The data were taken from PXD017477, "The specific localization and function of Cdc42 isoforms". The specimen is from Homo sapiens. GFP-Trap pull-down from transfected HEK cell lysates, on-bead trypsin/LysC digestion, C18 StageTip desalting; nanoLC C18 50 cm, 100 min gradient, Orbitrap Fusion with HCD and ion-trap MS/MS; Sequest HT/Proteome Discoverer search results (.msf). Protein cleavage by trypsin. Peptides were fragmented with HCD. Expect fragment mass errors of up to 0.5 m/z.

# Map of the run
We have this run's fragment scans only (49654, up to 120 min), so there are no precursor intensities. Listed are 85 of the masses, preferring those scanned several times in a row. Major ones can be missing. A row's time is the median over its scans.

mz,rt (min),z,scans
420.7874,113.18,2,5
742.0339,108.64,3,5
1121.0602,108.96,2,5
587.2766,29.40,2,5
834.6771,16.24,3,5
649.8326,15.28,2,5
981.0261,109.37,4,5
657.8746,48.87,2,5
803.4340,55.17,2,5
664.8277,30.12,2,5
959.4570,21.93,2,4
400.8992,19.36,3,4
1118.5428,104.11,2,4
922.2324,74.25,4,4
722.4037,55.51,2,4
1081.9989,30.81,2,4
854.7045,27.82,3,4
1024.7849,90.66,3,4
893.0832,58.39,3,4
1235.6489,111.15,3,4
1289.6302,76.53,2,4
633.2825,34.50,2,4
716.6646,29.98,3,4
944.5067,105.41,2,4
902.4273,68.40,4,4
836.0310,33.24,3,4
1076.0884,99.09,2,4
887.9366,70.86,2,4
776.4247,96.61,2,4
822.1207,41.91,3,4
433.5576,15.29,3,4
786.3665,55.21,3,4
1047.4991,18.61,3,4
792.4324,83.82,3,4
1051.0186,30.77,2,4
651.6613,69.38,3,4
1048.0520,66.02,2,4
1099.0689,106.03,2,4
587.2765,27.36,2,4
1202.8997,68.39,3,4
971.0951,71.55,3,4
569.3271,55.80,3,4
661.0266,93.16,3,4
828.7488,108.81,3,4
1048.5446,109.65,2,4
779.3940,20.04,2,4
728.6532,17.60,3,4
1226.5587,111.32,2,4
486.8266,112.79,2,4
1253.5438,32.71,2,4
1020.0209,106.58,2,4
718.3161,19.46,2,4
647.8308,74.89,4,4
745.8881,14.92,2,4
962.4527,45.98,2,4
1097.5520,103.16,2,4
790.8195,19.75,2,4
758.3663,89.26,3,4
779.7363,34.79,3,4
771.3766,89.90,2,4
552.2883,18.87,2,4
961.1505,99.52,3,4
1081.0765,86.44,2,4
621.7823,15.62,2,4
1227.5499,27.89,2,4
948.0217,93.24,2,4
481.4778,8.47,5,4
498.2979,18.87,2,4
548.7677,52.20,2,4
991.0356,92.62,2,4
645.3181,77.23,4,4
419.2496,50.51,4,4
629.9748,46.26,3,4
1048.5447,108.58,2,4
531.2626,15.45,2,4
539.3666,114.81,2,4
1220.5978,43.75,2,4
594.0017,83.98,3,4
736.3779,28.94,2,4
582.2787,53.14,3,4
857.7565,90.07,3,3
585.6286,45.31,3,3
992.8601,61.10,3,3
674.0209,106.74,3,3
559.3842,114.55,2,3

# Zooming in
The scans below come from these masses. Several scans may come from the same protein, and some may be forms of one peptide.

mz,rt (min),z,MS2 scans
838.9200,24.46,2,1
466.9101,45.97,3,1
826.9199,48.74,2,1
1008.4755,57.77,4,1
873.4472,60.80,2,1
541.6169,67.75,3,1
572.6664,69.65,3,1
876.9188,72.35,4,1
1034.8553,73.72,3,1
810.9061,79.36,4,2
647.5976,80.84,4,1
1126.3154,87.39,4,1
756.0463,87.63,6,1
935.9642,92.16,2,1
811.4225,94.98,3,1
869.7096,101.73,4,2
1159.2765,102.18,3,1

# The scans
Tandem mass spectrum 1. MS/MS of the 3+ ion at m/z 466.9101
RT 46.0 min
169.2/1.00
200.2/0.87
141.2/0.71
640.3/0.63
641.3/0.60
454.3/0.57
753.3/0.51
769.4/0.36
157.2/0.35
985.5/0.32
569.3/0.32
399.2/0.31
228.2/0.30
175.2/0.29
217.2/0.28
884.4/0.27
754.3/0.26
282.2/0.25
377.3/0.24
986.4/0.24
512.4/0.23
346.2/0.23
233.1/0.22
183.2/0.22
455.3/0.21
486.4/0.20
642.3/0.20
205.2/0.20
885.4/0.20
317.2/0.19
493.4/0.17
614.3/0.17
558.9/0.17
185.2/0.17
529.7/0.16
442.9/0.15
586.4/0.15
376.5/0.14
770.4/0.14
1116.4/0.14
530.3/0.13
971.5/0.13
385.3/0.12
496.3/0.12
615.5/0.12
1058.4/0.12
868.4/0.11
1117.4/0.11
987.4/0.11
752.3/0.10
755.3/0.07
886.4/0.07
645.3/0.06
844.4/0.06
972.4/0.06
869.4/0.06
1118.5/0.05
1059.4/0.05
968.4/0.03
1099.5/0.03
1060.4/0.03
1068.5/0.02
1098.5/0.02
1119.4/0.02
Top candidate: NLLSCVQEIHSR
Conf.: 90%
From: Midasin (MDN1, Q9NU22)
Marked peaks: 200.2 = a2+ | 641.3 = y5+ | 769.4 = y6+ | 157.2 = y1-H2O+ | 569.3 = b10++ | 399.2 = y3+ | 228.2 = b2+ | 175.2 = y1+ | 512.4 = y4+ | 486.4 = y8++ | 642.3 = y5+ isotope | 529.7 = y9++ | 586.4 = y10++ | 770.4 = y6+ isotope | 971.5 = y8+ | 385.3 = y6++ | 1058.4 = y9+ | 868.4 = y7+ | 972.4 = y8+ isotope | 1059.4 = y9+ isotope

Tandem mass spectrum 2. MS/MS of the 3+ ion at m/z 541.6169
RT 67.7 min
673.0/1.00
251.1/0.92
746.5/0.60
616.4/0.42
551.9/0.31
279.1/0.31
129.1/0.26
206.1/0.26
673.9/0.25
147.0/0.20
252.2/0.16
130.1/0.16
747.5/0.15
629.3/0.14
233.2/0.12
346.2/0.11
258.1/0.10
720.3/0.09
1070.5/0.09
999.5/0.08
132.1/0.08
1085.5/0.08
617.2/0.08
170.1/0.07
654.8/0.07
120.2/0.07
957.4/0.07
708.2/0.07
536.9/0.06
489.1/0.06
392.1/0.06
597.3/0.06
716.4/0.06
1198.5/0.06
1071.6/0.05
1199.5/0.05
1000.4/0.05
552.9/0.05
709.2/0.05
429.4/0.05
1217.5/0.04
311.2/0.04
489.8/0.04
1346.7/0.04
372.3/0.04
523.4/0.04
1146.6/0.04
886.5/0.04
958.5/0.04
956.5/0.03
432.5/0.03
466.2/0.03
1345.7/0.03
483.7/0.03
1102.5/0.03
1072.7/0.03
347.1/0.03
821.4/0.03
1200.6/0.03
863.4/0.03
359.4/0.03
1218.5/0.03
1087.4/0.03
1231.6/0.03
Top candidate: MFLEGFRLPGEAQK
Conf.: 99%
From: Brefeldin A-inhibited guanine nucleotide-exchange protein 1 (ARFGEF1, Q9Y6D6)
Marked peaks: 673.0 = y12++ | 251.1 = a2+ | 746.5 = y13++ | 616.4 = y11++ | 551.9 = y10++ | 279.1 = b2+ | 129.1 = y1-H2O+ | 147.0 = y1+ | 629.3 = y6+ | 346.2 = y3+ | 258.1 = y2-NH3+ | 1085.5 = y10-NH3+ | 120.2 = F immonium | 392.1 = b3+ | 523.4 = y9++ | 1102.5 = y10+ | 863.4 = b7-H2O+ | 1231.6 = y11+

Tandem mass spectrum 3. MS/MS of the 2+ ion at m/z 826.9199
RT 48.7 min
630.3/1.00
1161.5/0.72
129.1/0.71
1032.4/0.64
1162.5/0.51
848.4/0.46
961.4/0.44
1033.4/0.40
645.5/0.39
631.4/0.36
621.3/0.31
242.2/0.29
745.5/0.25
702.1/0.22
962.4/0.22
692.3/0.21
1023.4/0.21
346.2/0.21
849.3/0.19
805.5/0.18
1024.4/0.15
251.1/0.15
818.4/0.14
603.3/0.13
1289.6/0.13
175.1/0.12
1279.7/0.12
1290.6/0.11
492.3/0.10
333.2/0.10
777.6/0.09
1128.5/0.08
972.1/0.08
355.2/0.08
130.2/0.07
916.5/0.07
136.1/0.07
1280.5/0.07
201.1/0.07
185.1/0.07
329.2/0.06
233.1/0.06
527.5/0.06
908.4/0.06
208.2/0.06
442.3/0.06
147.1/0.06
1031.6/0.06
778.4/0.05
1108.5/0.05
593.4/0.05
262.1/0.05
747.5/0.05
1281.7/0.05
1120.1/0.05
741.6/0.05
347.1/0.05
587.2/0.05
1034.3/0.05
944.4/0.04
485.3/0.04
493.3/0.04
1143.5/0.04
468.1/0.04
Top candidate: YSLKEALCDPTVASR
Conf.: 90%
From: Protein pelota homolog (PELO, Q9BRX2)
Marked peaks: 630.3 = y6+ | 1161.5 = y11+ | 1032.4 = y10+ | 1162.5 = y11+ isotope | 848.4 = y8+ | 961.4 = y9+ | 1033.4 = y10+ isotope | 645.5 = y12++ | 631.4 = y6+ isotope | 621.3 = b5+ | 745.5 = y7+ or y14++ | 702.1 = y13++ | 962.4 = y9+ isotope | 692.3 = b6+ | 1023.4 = b9+ | 346.2 = b3-H2O+ | 849.3 = y8+ isotope | 805.5 = b7+ | 1024.4 = b9+ isotope | 251.1 = b2+ | 603.3 = b5-H2O+ | 1289.6 = y12+ | 175.1 = y1+ | 1290.6 = y12+ isotope | 492.3 = b4+ | 333.2 = y3+ | 233.1 = b2-H2O+ | 908.4 = b8+ | 593.4 = a5+ | 262.1 = y2+ | 944.4 = y9-NH3+ | 493.3 = b4+ isotope | 1143.5 = y11-H2O+

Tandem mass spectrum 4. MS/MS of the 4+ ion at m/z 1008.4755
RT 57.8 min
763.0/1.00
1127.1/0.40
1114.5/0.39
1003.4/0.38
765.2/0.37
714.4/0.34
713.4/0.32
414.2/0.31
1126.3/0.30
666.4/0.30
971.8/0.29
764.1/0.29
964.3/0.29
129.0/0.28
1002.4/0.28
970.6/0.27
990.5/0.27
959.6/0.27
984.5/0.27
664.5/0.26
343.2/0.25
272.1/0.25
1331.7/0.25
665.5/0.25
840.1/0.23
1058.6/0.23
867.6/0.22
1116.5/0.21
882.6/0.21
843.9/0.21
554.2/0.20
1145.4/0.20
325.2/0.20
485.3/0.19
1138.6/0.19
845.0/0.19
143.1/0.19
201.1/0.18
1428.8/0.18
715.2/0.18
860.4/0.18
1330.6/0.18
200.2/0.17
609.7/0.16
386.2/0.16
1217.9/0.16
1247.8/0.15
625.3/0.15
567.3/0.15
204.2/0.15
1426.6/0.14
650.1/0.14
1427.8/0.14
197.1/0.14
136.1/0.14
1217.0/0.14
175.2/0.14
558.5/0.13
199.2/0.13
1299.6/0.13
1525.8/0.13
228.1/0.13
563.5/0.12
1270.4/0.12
Top candidate: AAEAAASAYYNPGNPHNVYMPTSQPPPPPYYPPEDKK with an M+1 precursor
Conf.: 90%
From: WW domain-binding protein 2 (WBP2, Q969T9)
Marked peaks: 763.0 = y13++ | 714.4 = y12++ | 713.4 = y6+ | 414.2 = b5+ | 129.0 = y1-H2O+ | 343.2 = b4+ | 272.1 = b3+ | 1116.5 = y19++ | 554.2 = b7-H2O+ | 325.2 = b4-H2O+ | 485.3 = b6+ | 143.1 = b2+ | 1330.6 = y11+ | 625.3 = b8-H2O+ | 1427.8 = y12+ | 136.1 = Y immonium

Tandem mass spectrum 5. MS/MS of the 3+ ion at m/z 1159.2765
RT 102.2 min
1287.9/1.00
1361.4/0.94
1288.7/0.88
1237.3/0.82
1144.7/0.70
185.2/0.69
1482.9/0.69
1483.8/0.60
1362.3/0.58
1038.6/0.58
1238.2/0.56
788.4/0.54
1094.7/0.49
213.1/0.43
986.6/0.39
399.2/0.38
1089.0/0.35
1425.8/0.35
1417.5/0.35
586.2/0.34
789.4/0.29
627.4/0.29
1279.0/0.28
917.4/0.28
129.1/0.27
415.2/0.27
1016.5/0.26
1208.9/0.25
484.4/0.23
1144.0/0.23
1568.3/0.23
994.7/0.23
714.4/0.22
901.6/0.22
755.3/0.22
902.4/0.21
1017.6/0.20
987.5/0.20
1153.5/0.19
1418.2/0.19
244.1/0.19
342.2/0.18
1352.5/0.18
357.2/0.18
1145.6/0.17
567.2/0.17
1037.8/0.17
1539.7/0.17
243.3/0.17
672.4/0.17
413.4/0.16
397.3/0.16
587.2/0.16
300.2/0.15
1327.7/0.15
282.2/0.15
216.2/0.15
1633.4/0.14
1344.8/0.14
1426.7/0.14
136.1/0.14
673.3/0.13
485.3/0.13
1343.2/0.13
Top candidate: LVEGLDQFTGEVISSVSELQSLKVEPSAEKEK
Conf.: 99%
From: Midasin (MDN1, Q9NU22)
Marked peaks: 1287.9 = y24++ | 1361.4 = y25++ | 1237.3 = y23++ | 1144.7 = y10+ | 185.2 = a2+ | 1482.9 = y27++ | 788.4 = y7+ | 1094.7 = y20++ | 213.1 = b2+ | 399.2 = b4+ | 1089.0 = y30+++ | 789.4 = y7+ isotope | 627.4 = b6+ | 917.4 = y8+ | 129.1 = y1-H2O+ | 1016.5 = y9+ | 1208.9 = y22++ | 1144.0 = y21++ | 994.7 = y18++ | 901.6 = y16++ | 755.3 = b7+ | 1017.6 = y9+ isotope | 1153.5 = parent-H2O+++ | 342.2 = b3+ | 1145.6 = y10+ isotope | 1037.8 = y19++ | 1539.7 = y28++ | 1327.7 = y12-NH3+ | 1344.8 = y12+ or b25++

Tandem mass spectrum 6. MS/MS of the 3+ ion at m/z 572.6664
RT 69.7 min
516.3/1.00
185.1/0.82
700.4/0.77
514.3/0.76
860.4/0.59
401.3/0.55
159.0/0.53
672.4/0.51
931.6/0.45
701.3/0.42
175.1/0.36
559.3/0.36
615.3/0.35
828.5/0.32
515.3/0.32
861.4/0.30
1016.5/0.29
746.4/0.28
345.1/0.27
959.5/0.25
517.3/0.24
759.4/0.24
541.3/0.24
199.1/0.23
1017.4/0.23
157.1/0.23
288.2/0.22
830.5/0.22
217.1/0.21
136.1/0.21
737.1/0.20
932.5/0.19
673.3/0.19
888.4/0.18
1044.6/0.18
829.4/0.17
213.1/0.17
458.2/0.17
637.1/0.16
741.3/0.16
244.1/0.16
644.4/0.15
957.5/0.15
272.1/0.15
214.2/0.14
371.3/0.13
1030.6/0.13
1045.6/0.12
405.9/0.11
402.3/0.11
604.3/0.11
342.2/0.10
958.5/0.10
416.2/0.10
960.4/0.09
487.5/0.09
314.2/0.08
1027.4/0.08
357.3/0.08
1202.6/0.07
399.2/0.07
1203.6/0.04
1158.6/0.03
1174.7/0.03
Top candidate: RSLTTLSEQWIILR
Conf.: 99%
From: Midasin (MDN1, Q9NU22)
Marked peaks: 700.4 = y5+ | 514.3 = y4+ | 401.3 = y3+ | 159.0 = W immonium | 672.4 = b6+ | 701.3 = y5+ isotope | 175.1 = y1+ | 559.3 = b5+ | 828.5 = y6+ | 515.3 = y4+ isotope | 1016.5 = b9+ | 759.4 = b7+ | 541.3 = b5-H2O+ | 1017.4 = b9+ isotope | 157.1 = y1-H2O+ | 288.2 = y2+ | 737.1 = y12++ | 673.3 = b6+ isotope | 888.4 = b8+ | 1044.6 = y8+ | 829.4 = y6+ isotope | 458.2 = b4+ | 244.1 = b2+ | 957.5 = y7+ | 371.3 = b7-H2O++ | 1045.6 = y8+ isotope | 402.3 = y3+ isotope | 958.5 = y7+ isotope | 1027.4 = y8-NH3+ | 357.3 = b3+ | 1202.6 = b10+ | 1203.6 = b10+ isotope | 1174.7 = a10+

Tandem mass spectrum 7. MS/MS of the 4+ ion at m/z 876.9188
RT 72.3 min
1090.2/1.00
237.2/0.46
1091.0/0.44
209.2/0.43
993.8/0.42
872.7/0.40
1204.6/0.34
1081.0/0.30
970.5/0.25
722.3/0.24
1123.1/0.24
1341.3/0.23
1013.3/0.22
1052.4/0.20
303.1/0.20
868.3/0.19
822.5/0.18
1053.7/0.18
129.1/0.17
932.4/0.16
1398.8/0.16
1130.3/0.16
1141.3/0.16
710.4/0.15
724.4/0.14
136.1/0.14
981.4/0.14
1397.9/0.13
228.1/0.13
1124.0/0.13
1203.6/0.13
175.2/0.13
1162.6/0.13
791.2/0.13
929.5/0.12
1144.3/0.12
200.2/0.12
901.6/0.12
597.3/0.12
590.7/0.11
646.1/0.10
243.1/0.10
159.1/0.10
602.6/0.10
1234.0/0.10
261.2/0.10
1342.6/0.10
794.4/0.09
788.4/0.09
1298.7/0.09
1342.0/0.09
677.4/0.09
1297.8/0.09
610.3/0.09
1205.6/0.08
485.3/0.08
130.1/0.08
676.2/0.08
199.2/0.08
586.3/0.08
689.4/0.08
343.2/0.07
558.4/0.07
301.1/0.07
Top candidate: HVCQEIISEWDEQERIAQEKAEQESGLYR with an M+1 precursor
Conf.: 90%
From: Midasin (MDN1, Q9NU22)
Marked peaks: 1090.2 = y27+++ | 237.2 = b2+ | 209.2 = a2+ | 722.3 = y18+++ | 1123.1 = y28+++ | 1341.3 = y22++ | 1052.4 = y9+ | 932.4 = y23+++ | 710.4 = b6+ | 724.4 = y6+ | 136.1 = Y immonium | 981.4 = y8+ | 1397.9 = y23++ | 175.2 = y1+ | 1162.6 = b19++ or y10-H2O+ | 597.3 = b5+ | 159.1 = W immonium | 1297.8 = y21++

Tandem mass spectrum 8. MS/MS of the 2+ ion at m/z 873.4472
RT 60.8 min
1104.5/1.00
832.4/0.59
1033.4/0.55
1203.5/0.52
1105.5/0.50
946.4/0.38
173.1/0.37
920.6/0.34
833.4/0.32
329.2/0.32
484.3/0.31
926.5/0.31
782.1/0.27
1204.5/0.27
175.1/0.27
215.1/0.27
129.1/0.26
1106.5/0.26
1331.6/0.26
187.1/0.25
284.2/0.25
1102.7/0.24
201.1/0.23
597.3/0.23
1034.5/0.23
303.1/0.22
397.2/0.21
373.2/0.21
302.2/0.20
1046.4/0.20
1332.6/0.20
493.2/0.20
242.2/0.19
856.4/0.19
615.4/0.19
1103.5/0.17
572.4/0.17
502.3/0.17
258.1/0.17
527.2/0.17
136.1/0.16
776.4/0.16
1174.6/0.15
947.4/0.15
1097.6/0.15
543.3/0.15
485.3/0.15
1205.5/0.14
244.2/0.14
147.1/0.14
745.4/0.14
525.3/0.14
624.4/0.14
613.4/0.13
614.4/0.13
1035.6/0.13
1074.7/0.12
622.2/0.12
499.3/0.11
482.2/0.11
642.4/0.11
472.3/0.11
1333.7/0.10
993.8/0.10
Top candidate: TLSLQVASNPIECSQR
Conf.: 90%
From: Nuclear factor of activated T-cells, cytoplasmic 1 (NFATC1, O95644)
Marked peaks: 1104.5 = y10+ | 832.4 = y7+ | 1033.4 = y9+ | 1203.5 = y11+ | 1105.5 = y10+ isotope | 946.4 = y8+ | 833.4 = y7+ isotope | 1204.5 = y11+ isotope | 175.1 = y1+ | 215.1 = b2+ | 1331.6 = y12+ | 187.1 = a2+ | 284.2 = b3-H2O+ | 1034.5 = y9+ isotope | 303.1 = y2+ | 397.2 = b4-H2O+ | 373.2 = y3-NH3+ | 302.2 = b3+ | 1332.6 = y12+ isotope | 493.2 = y4+ | 947.4 = y8+ isotope | 543.3 = b5+ | 525.3 = b5-H2O+ | 624.4 = b6-H2O+ | 622.2 = y5+ | 642.4 = b6+

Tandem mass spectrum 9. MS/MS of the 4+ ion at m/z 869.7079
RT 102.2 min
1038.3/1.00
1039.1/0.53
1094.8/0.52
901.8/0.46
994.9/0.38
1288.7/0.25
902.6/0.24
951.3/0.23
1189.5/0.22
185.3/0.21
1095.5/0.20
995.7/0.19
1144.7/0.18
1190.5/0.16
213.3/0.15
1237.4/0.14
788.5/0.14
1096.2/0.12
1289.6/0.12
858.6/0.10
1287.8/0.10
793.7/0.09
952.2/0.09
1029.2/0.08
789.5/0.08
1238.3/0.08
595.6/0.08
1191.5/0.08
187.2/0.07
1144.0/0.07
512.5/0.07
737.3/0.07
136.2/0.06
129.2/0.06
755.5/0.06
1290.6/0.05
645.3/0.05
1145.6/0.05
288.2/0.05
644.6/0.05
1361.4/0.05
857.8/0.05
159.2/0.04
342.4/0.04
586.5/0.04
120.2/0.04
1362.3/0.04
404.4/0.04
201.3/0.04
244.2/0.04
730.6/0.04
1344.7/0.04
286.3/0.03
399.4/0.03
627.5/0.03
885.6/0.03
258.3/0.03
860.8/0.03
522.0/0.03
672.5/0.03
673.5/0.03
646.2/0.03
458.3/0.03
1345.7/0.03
Same neutral mass as scan 5, at another charge and at about the same time. Recurring here: scan 5's y10+, y16++, y18++, y19++, y20++, y23++, y24++ and y25++.
Top candidate: LVEGLDQFTGEVISSVSELQSLKVEPSAEKEK
Conf.: 99%
From: Midasin (MDN1, Q9NU22)
Marked peaks: 1038.3 = y19++ | 1094.8 = y20++ | 901.8 = y16++ | 994.9 = y18++ | 1288.7 = b12+ | 951.3 = y17++ | 1189.5 = b11+ | 185.3 = a2+ | 1144.7 = y10+ | 1190.5 = b11+ isotope | 213.3 = b2+ | 1237.4 = y23++ | 788.5 = y7+ | 1289.6 = b12+ isotope | 1287.8 = y24++ | 793.7 = y14++ | 1029.2 = y19-H2O++ | 789.5 = y7+ isotope | 512.5 = b5+ | 129.2 = y1-H2O+ | 755.5 = b7+ | 1145.6 = y10+ isotope | 1361.4 = y25++ | 342.4 = b3+ | 586.5 = y5-H2O+ | 120.2 = F immonium | 404.4 = y3+ | 399.4 = b4+ | 627.5 = b6+ | 885.6 = b8-NH3+ | 258.3 = y2-H2O+

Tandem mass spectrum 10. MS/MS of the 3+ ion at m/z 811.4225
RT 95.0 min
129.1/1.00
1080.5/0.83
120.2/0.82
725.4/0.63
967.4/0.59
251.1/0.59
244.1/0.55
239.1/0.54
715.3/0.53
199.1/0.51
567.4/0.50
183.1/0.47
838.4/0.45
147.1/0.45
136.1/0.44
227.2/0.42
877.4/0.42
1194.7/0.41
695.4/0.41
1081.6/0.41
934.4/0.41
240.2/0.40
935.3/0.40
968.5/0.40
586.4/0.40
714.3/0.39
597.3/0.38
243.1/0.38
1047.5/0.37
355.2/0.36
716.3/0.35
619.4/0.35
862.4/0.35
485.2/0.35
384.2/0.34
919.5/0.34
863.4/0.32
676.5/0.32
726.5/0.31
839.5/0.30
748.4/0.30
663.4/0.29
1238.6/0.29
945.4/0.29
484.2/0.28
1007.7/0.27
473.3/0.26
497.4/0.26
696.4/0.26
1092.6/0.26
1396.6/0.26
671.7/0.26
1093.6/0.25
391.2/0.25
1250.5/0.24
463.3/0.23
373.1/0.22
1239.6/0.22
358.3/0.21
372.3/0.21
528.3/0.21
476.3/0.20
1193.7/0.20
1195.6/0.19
Top candidate: HLTYAEFTQ[Deamidated]FLLEIQLEHAK
Conf.: 50%
Not ruled out: HLTYAEFTQFLLEIQ[Deamidated]LEHAK (prob. 40%)
Localization is not certain.
From: Electrogenic aspartate/glutamate antiporter SLC25A13, mitochondrial (SLC25A13, Q9UJS0)
Marked peaks under the best match: 129.1 = y1-H2O+ | 1080.5 = y9+ | 120.2 = F immonium | 725.4 = y6+ | 967.4 = y8+ | 251.1 = b2+ | 715.3 = b6+ | 838.4 = y7+ | 147.1 = y1+ | 136.1 = Y immonium | 1081.6 = y9+ isotope | 968.5 = y8+ isotope | 586.4 = b5+ | 597.3 = y5+ or y10++ | 355.2 = y3+ | 862.4 = b7+ | 726.5 = y6+ isotope | 839.5 = y7+ isotope | 945.4 = b8-H2O+ | 484.2 = y4+ | 473.3 = b8-H2O++ | 1092.6 = b9+ | 358.3 = b6++ | 1193.7 = y10+

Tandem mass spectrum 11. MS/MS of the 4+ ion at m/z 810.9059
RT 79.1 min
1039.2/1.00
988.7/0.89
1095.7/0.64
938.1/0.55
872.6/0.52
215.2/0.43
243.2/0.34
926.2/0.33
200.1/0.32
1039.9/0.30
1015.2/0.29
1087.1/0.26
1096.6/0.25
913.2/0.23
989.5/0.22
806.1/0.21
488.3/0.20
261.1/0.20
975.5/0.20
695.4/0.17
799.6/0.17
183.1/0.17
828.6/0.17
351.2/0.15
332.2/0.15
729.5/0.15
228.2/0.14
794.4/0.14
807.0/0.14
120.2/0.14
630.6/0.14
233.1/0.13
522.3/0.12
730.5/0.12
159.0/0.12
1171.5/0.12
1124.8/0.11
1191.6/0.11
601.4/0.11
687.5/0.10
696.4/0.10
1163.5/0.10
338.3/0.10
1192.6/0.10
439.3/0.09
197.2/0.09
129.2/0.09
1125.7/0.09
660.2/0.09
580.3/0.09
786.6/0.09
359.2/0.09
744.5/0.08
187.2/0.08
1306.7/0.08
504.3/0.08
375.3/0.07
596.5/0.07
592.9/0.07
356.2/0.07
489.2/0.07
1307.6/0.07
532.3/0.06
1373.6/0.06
Top candidate: QVFGQTTIHQHIPFNWDSEFVQLHFGK
Conf.: 90%
From: Electrogenic aspartate/glutamate antiporter SLC25A13, mitochondrial (SLC25A13, Q9UJS0)
Marked peaks: 926.2 = y15++ | 200.1 = a2+ | 488.3 = y4+ | 975.5 = y8+ | 828.6 = y7+ | 351.2 = y3+ | 729.5 = y6+ | 228.2 = b2+ | 120.2 = F immonium | 159.0 = W immonium | 1124.8 = b19-H2O++ | 1191.6 = y10+ | 601.4 = y5+ | 1192.6 = y10+ isotope | 129.2 = y1-H2O+ | 744.5 = b13++ or b7-H2O+ | 187.2 = y2-NH3+ | 1306.7 = y11+ | 375.3 = b3+ | 596.5 = y10++ | 489.2 = y4+ isotope | 1307.6 = y11+ isotope | 532.3 = a5+ | 1373.6 = b12-NH3+

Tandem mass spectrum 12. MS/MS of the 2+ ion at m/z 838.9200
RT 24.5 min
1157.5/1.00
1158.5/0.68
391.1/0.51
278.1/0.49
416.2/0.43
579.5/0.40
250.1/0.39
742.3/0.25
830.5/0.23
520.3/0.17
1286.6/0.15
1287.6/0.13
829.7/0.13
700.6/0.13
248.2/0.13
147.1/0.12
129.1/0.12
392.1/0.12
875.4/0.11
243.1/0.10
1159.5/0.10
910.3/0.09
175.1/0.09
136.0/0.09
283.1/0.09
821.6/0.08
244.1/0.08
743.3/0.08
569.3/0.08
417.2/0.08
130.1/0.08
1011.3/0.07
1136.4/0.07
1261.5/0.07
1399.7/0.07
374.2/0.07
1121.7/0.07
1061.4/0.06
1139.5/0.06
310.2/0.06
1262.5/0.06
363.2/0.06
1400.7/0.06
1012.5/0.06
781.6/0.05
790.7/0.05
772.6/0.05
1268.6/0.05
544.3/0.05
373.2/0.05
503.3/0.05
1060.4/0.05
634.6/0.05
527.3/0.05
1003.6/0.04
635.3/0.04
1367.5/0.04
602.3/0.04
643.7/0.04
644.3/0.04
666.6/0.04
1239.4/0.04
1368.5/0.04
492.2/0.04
Top candidate: NYLEPGKECVQPATK
Conf.: 90%
From: Sarcoplasmic/endoplasmic reticulum calcium ATPase 2 (ATP2A2, P16615)
Marked peaks: 1157.5 = y11+ | 1158.5 = y11+ isotope | 391.1 = b3+ | 278.1 = b2+ | 416.2 = y4+ | 579.5 = y11++ | 250.1 = a2+ | 520.3 = b4+ | 1286.6 = y12+ | 1287.6 = y12+ isotope | 829.7 = parent-H2O++ | 700.6 = y13++ | 248.2 = y2+ | 147.1 = y1+ | 129.1 = y1-H2O+ | 392.1 = b3+ isotope | 875.4 = y8+ | 136.0 = Y immonium | 417.2 = y4+ isotope | 1261.5 = b11+ | 1399.7 = y13+ | 374.2 = b3-NH3+ | 1139.5 = y11-H2O+ | 1262.5 = b11+ isotope | 363.2 = a3+ | 1400.7 = y13+ isotope | 1268.6 = y12-H2O+ | 544.3 = y5+ | 373.2 = b3-H2O+ | 503.3 = b4-NH3+ | 1060.4 = y10+ | 527.3 = y5-NH3+ | 1003.6 = y9+ | 492.2 = a4+

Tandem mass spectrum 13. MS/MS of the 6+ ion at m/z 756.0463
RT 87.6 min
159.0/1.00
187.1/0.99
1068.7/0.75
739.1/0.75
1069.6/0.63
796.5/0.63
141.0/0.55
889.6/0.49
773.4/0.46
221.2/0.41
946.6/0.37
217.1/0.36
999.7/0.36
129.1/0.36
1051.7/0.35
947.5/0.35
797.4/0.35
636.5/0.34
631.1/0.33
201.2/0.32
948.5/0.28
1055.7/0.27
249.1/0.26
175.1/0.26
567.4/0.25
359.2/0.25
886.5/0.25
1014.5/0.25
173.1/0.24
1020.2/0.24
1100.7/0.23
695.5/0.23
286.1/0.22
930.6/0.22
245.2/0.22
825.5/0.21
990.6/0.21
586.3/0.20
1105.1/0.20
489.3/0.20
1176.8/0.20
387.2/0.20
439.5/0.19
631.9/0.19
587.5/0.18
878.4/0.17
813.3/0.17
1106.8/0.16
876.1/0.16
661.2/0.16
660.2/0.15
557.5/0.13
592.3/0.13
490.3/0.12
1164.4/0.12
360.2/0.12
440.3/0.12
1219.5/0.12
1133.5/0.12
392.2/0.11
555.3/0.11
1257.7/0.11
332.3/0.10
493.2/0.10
Top candidate: GEVTFEDVKQVFGQTTIHQHIPFNWDSEFVQLHFGKER with an M+1 precursor
Conf.: 98%
From: Electrogenic aspartate/glutamate antiporter SLC25A13, mitochondrial (SLC25A13, Q9UJS0)
Marked peaks: 159.0 = W immonium | 187.1 = b2+ | 1068.7 = y17++ | 739.1 = y12++ | 796.5 = y13++ or y19+++ | 889.6 = y14++ | 773.4 = y6+ | 946.6 = y15++ | 636.5 = y5+ | 631.1 = y10++ | 175.1 = y1+ | 567.4 = b10++ | 359.2 = a4+ | 886.5 = y7+ | 1014.5 = y8+ | 1020.2 = y16++ | 695.5 = y11++ | 286.1 = b3+ | 245.2 = y4++ | 489.3 = y4+ | 387.2 = b4+ | 557.5 = y9++ | 1133.5 = b10+ | 1257.7 = y20++

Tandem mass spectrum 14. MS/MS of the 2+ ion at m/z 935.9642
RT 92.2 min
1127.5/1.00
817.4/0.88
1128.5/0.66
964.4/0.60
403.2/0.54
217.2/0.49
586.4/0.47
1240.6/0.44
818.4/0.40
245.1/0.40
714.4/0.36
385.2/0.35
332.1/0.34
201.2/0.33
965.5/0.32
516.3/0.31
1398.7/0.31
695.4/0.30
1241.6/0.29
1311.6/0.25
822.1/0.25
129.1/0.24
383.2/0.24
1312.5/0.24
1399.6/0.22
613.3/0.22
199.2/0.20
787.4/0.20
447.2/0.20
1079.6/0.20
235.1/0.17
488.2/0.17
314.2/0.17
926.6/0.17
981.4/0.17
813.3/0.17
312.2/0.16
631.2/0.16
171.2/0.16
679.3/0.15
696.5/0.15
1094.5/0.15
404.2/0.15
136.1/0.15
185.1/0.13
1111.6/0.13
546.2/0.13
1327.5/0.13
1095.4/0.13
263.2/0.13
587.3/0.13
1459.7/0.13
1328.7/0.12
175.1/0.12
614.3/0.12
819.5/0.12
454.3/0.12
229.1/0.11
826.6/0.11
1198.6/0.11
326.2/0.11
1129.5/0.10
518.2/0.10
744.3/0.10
Top candidate: DIPFSAIYFPCYAHVK
Conf.: 90%
From: Electrogenic aspartate/glutamate antiporter SLC25A13, mitochondrial (SLC25A13, Q9UJS0)
Marked peaks: 1127.5 = y9+ | 817.4 = y7+ | 1128.5 = y9+ isotope | 964.4 = y8+ | 1240.6 = y10+ | 818.4 = y7+ isotope | 201.2 = a2+ | 965.5 = y8+ isotope | 1398.7 = y12+ | 1241.6 = y10+ isotope | 1311.6 = y11+ | 822.1 = y14++ | 129.1 = y1-H2O+ | 383.2 = y3+ | 1312.5 = y11+ isotope | 613.3 = b6-H2O+ | 631.2 = b6+ | 136.1 = Y immonium | 454.3 = y4+ | 229.1 = b2+ | 326.2 = b3+ | 744.3 = b7+

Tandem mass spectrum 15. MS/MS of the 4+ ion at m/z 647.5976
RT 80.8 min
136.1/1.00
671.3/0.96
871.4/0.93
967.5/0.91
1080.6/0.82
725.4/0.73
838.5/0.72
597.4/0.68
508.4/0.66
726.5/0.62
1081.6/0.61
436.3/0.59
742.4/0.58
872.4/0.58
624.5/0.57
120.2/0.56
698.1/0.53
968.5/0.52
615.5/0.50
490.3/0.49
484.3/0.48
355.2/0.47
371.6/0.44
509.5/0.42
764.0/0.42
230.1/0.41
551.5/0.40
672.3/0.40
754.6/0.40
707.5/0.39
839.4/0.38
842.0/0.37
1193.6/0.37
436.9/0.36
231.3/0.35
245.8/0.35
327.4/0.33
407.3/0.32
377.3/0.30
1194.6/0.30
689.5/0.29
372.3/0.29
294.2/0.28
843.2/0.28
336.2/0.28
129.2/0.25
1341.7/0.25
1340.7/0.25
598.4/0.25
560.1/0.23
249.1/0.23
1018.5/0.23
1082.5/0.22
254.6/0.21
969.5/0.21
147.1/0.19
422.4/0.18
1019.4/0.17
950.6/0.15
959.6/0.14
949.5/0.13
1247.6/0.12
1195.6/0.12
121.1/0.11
Top candidate: RHLTYAEFTQFLLEIQLEHAK
Conf.: 99%
From: Electrogenic aspartate/glutamate antiporter SLC25A13, mitochondrial (SLC25A13, Q9UJS0)
Marked peaks: 136.1 = Y immonium | 671.3 = b5+ or y11++ | 871.4 = b7+ | 967.5 = y8+ | 1080.6 = y9+ | 725.4 = y6+ | 838.5 = y7+ | 597.4 = y5+ or y10++ | 508.4 = b4+ | 1081.6 = y9+ isotope | 436.3 = b7++ | 742.4 = b6+ | 872.4 = b7+ isotope | 624.5 = b10++ | 120.2 = F immonium | 698.1 = b11++ | 968.5 = y8+ isotope | 490.3 = y12+++ or b4-H2O+ | 484.3 = y4+ | 355.2 = y3+ | 754.6 = b12++ | 839.4 = y7+ isotope | 1193.6 = y10+ | 407.3 = b3+ | 1194.6 = y10+ isotope | 294.2 = b2+ | 336.2 = b5++ | 129.2 = a1+ or y1-H2O+ | 1341.7 = y11+ isotope | 1340.7 = y11+ | 560.1 = b9++ | 1018.5 = b8+ | 254.6 = b4++ | 147.1 = y1+ | 1019.4 = b8+ isotope | 949.5 = y8-H2O+ | 1247.6 = b10+

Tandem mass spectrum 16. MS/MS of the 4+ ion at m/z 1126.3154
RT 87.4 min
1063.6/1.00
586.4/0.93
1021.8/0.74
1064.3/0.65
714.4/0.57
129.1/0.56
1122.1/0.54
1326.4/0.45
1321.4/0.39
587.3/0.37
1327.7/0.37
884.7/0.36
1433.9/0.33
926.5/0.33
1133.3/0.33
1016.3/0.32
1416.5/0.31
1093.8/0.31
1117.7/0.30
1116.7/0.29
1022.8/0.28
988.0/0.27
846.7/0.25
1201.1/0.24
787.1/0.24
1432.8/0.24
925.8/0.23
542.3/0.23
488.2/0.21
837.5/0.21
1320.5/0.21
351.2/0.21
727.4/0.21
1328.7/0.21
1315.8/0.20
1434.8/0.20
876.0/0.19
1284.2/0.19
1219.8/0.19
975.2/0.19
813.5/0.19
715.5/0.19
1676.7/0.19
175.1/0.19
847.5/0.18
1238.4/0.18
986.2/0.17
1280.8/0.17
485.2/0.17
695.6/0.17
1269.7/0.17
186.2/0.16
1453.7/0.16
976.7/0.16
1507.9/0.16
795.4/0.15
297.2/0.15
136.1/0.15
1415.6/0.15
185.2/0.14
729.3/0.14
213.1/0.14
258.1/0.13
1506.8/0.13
Top candidate: AGKGEVTFEDVKQVFGQTTIHQHIPFNWDSEFVQLHFGK with an M+1 precursor
Conf.: 85%
From: Electrogenic aspartate/glutamate antiporter SLC25A13, mitochondrial (SLC25A13, Q9UJS0)
Marked peaks: 1326.4 = b24++ | 884.7 = b24+++ | 1433.9 = y24++ | 1133.3 = b30+++ or b11+ | 1201.1 = b22++ | 542.3 = b6+ | 488.2 = y4+ | 351.2 = y3+ | 695.6 = b13++ | 1269.7 = b23++ | 186.2 = y2-H2O+ | 297.2 = b4-NH3+ | 729.3 = y6+

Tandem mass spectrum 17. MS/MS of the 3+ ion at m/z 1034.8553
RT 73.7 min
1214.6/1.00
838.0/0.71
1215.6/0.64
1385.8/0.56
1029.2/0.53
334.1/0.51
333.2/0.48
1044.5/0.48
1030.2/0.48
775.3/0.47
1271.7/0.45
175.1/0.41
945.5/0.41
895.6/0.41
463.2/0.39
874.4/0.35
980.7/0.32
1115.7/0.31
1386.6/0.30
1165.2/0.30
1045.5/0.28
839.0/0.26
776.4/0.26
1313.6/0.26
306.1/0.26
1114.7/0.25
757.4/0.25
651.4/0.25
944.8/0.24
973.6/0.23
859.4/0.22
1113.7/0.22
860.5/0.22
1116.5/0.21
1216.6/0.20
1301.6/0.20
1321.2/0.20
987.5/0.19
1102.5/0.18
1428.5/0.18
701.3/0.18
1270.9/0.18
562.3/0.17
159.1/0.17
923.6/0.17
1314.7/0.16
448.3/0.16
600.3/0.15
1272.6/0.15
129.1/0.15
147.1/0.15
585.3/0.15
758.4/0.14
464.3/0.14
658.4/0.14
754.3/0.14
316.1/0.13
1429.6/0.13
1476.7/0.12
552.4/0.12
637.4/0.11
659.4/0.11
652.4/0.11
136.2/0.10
Top candidate: GREGSLTGTKDQAPDEFVGLGLVGGNVDWK
Conf.: 99%
From: Brefeldin A-inhibited guanine nucleotide-exchange protein 1 (ARFGEF1, Q9Y6D6)
Marked peaks: 1214.6 = y12+ | 1215.6 = y12+ isotope | 1385.8 = b28++ | 333.2 = y2+ | 1044.5 = y10+ | 775.3 = y7+ | 895.6 = b17++ | 874.4 = y8+ | 1045.5 = y10+ isotope | 776.4 = y7+ isotope | 1313.6 = y13+ | 757.4 = b15++ | 651.4 = b13++ | 944.8 = b18++ | 973.6 = b19++ | 859.4 = b9+ | 1113.7 = y21-H2O++ | 1301.6 = b13+ | 987.5 = y9+ or b10+ | 1102.5 = b11+ | 701.3 = b7+ | 159.1 = W immonium | 1314.7 = y13+ isotope | 448.3 = y3+ | 600.3 = b6+ | 129.1 = y1-H2O+ | 147.1 = y1+ | 316.1 = y2-NH3+

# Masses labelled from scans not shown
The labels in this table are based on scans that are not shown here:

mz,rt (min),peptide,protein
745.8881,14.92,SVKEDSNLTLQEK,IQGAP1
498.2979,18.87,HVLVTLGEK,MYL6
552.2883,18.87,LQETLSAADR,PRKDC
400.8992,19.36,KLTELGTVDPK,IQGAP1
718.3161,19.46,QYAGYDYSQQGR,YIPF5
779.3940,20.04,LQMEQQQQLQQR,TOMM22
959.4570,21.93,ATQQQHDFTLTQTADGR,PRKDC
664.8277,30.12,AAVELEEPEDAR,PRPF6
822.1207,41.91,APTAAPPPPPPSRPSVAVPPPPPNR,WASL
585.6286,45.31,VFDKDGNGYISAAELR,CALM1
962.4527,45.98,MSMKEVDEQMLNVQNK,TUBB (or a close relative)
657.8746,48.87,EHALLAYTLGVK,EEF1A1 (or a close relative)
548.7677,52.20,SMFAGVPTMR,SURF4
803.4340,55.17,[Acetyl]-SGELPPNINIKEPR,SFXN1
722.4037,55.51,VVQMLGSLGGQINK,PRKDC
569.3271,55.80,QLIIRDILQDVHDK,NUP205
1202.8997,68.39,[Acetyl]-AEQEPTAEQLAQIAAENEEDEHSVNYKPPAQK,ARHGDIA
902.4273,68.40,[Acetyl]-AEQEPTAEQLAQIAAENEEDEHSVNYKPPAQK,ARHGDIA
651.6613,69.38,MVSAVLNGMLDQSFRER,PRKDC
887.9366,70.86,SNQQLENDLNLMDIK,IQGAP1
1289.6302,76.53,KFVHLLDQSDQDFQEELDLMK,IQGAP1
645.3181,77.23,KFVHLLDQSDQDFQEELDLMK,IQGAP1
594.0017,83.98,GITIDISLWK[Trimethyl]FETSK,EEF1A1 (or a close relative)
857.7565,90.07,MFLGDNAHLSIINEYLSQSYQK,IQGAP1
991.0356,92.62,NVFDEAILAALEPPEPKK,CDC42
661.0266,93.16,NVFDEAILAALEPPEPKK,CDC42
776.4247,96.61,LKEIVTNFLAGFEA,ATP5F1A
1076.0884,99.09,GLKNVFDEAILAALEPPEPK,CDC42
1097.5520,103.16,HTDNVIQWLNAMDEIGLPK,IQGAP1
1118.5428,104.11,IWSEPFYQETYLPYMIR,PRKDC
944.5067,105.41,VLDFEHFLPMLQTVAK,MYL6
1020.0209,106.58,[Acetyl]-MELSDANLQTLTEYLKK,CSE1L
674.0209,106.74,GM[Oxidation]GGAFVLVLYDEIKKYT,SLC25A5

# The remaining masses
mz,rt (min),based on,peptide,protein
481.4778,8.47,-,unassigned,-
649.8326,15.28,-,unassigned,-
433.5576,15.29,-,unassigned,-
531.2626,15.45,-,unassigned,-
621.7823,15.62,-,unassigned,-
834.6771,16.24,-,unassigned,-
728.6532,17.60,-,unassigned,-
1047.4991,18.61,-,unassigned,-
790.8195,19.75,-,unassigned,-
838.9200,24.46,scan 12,NYLEPGKECVQPATK,ATP2A2
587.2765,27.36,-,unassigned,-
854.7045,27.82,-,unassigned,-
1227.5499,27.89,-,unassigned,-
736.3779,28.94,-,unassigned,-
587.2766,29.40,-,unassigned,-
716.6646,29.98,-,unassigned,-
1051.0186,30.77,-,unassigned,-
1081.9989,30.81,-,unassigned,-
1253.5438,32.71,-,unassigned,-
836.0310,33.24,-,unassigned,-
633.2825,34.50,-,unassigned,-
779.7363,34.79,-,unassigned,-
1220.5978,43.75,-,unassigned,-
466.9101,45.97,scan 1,NLLSCVQEIHSR,MDN1
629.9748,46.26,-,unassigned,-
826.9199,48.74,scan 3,YSLKEALCDPTVASR,PELO
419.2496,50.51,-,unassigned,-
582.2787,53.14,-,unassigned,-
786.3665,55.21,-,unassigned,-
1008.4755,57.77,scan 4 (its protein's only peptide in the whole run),AAEAAASAYYNPGNPHNVYMPTSQPPPPPYYPPEDKK with an M+1 precursor,WBP2 (rests on one peptide)
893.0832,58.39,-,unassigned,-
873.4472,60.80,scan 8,TLSLQVASNPIECSQR,NFATC1
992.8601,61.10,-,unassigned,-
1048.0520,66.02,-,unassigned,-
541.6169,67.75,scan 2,MFLEGFRLPGEAQK,ARFGEF1
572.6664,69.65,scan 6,RSLTTLSEQWIILR,MDN1
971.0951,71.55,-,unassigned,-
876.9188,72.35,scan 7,HVCQEIISEWDEQERIAQEKAEQESGLYR with an M+1 precursor,MDN1
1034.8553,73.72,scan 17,GREGSLTGTKDQAPDEFVGLGLVGGNVDWK,ARFGEF1
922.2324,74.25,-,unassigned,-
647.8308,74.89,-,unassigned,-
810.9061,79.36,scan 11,QVFGQTTIHQHIPFNWDSEFVQLHFGK,SLC25A13
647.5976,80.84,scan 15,RHLTYAEFTQFLLEIQLEHAK,SLC25A13
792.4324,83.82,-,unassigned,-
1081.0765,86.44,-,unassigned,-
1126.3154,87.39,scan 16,AGKGEVTFEDVKQVFGQTTIHQHIPFNWDSEFVQLHFGK with an M+1 precursor,SLC25A13
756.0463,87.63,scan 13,GEVTFEDVKQVFGQTTIHQHIPFNWDSEFVQLHFGKER with an M+1 precursor,SLC25A13
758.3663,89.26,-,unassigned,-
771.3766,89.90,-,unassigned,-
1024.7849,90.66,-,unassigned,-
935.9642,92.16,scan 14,DIPFSAIYFPCYAHVK,SLC25A13
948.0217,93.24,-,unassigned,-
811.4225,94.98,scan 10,HLTYAEFTQ[Deamidated]FLLEIQLEHAK (site uncertain),SLC25A13
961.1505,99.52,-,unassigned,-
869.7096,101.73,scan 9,LVEGLDQFTGEVISSVSELQSLKVEPSAEKEK,MDN1
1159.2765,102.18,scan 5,LVEGLDQFTGEVISSVSELQSLKVEPSAEKEK,MDN1
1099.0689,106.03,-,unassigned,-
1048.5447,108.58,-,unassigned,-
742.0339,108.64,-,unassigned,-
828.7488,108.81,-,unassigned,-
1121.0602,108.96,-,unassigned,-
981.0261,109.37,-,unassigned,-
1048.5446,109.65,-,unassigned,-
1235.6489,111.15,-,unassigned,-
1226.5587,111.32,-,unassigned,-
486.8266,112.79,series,"probably an ethoxylated polymer, one of a series 44.026 Da apart in neutral mass",-
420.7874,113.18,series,"probably an ethoxylated polymer, one of a series 44.026 Da apart in neutral mass",-
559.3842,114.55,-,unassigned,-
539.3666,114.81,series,"probably an ethoxylated polymer, one of a series 44.026 Da apart in neutral mass",-

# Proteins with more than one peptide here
- Scans 1, 5, 6, 7 and 9: 4 peptides of Midasin (MDN1, Q9NU22). These scans cover residues 3526-3554, 4080-4111 and 4241-4266 of its 5596 residues.
- Scans 2 and 17: 2 peptides of Brefeldin A-inhibited guanine nucleotide-exchange protein 1 (ARFGEF1, Q9Y6D6). These scans cover residues 783-796 and 1075-1104 of its 1849 residues.
- Scans 10, 11, 13, 14, 15 and 16: 6 peptides of Electrogenic aspartate/glutamate antiporter SLC25A13, mitochondrial (SLC25A13, Q9UJS0). These scans cover residues 102-142, 144-164 and 493-508 of its 675 residues.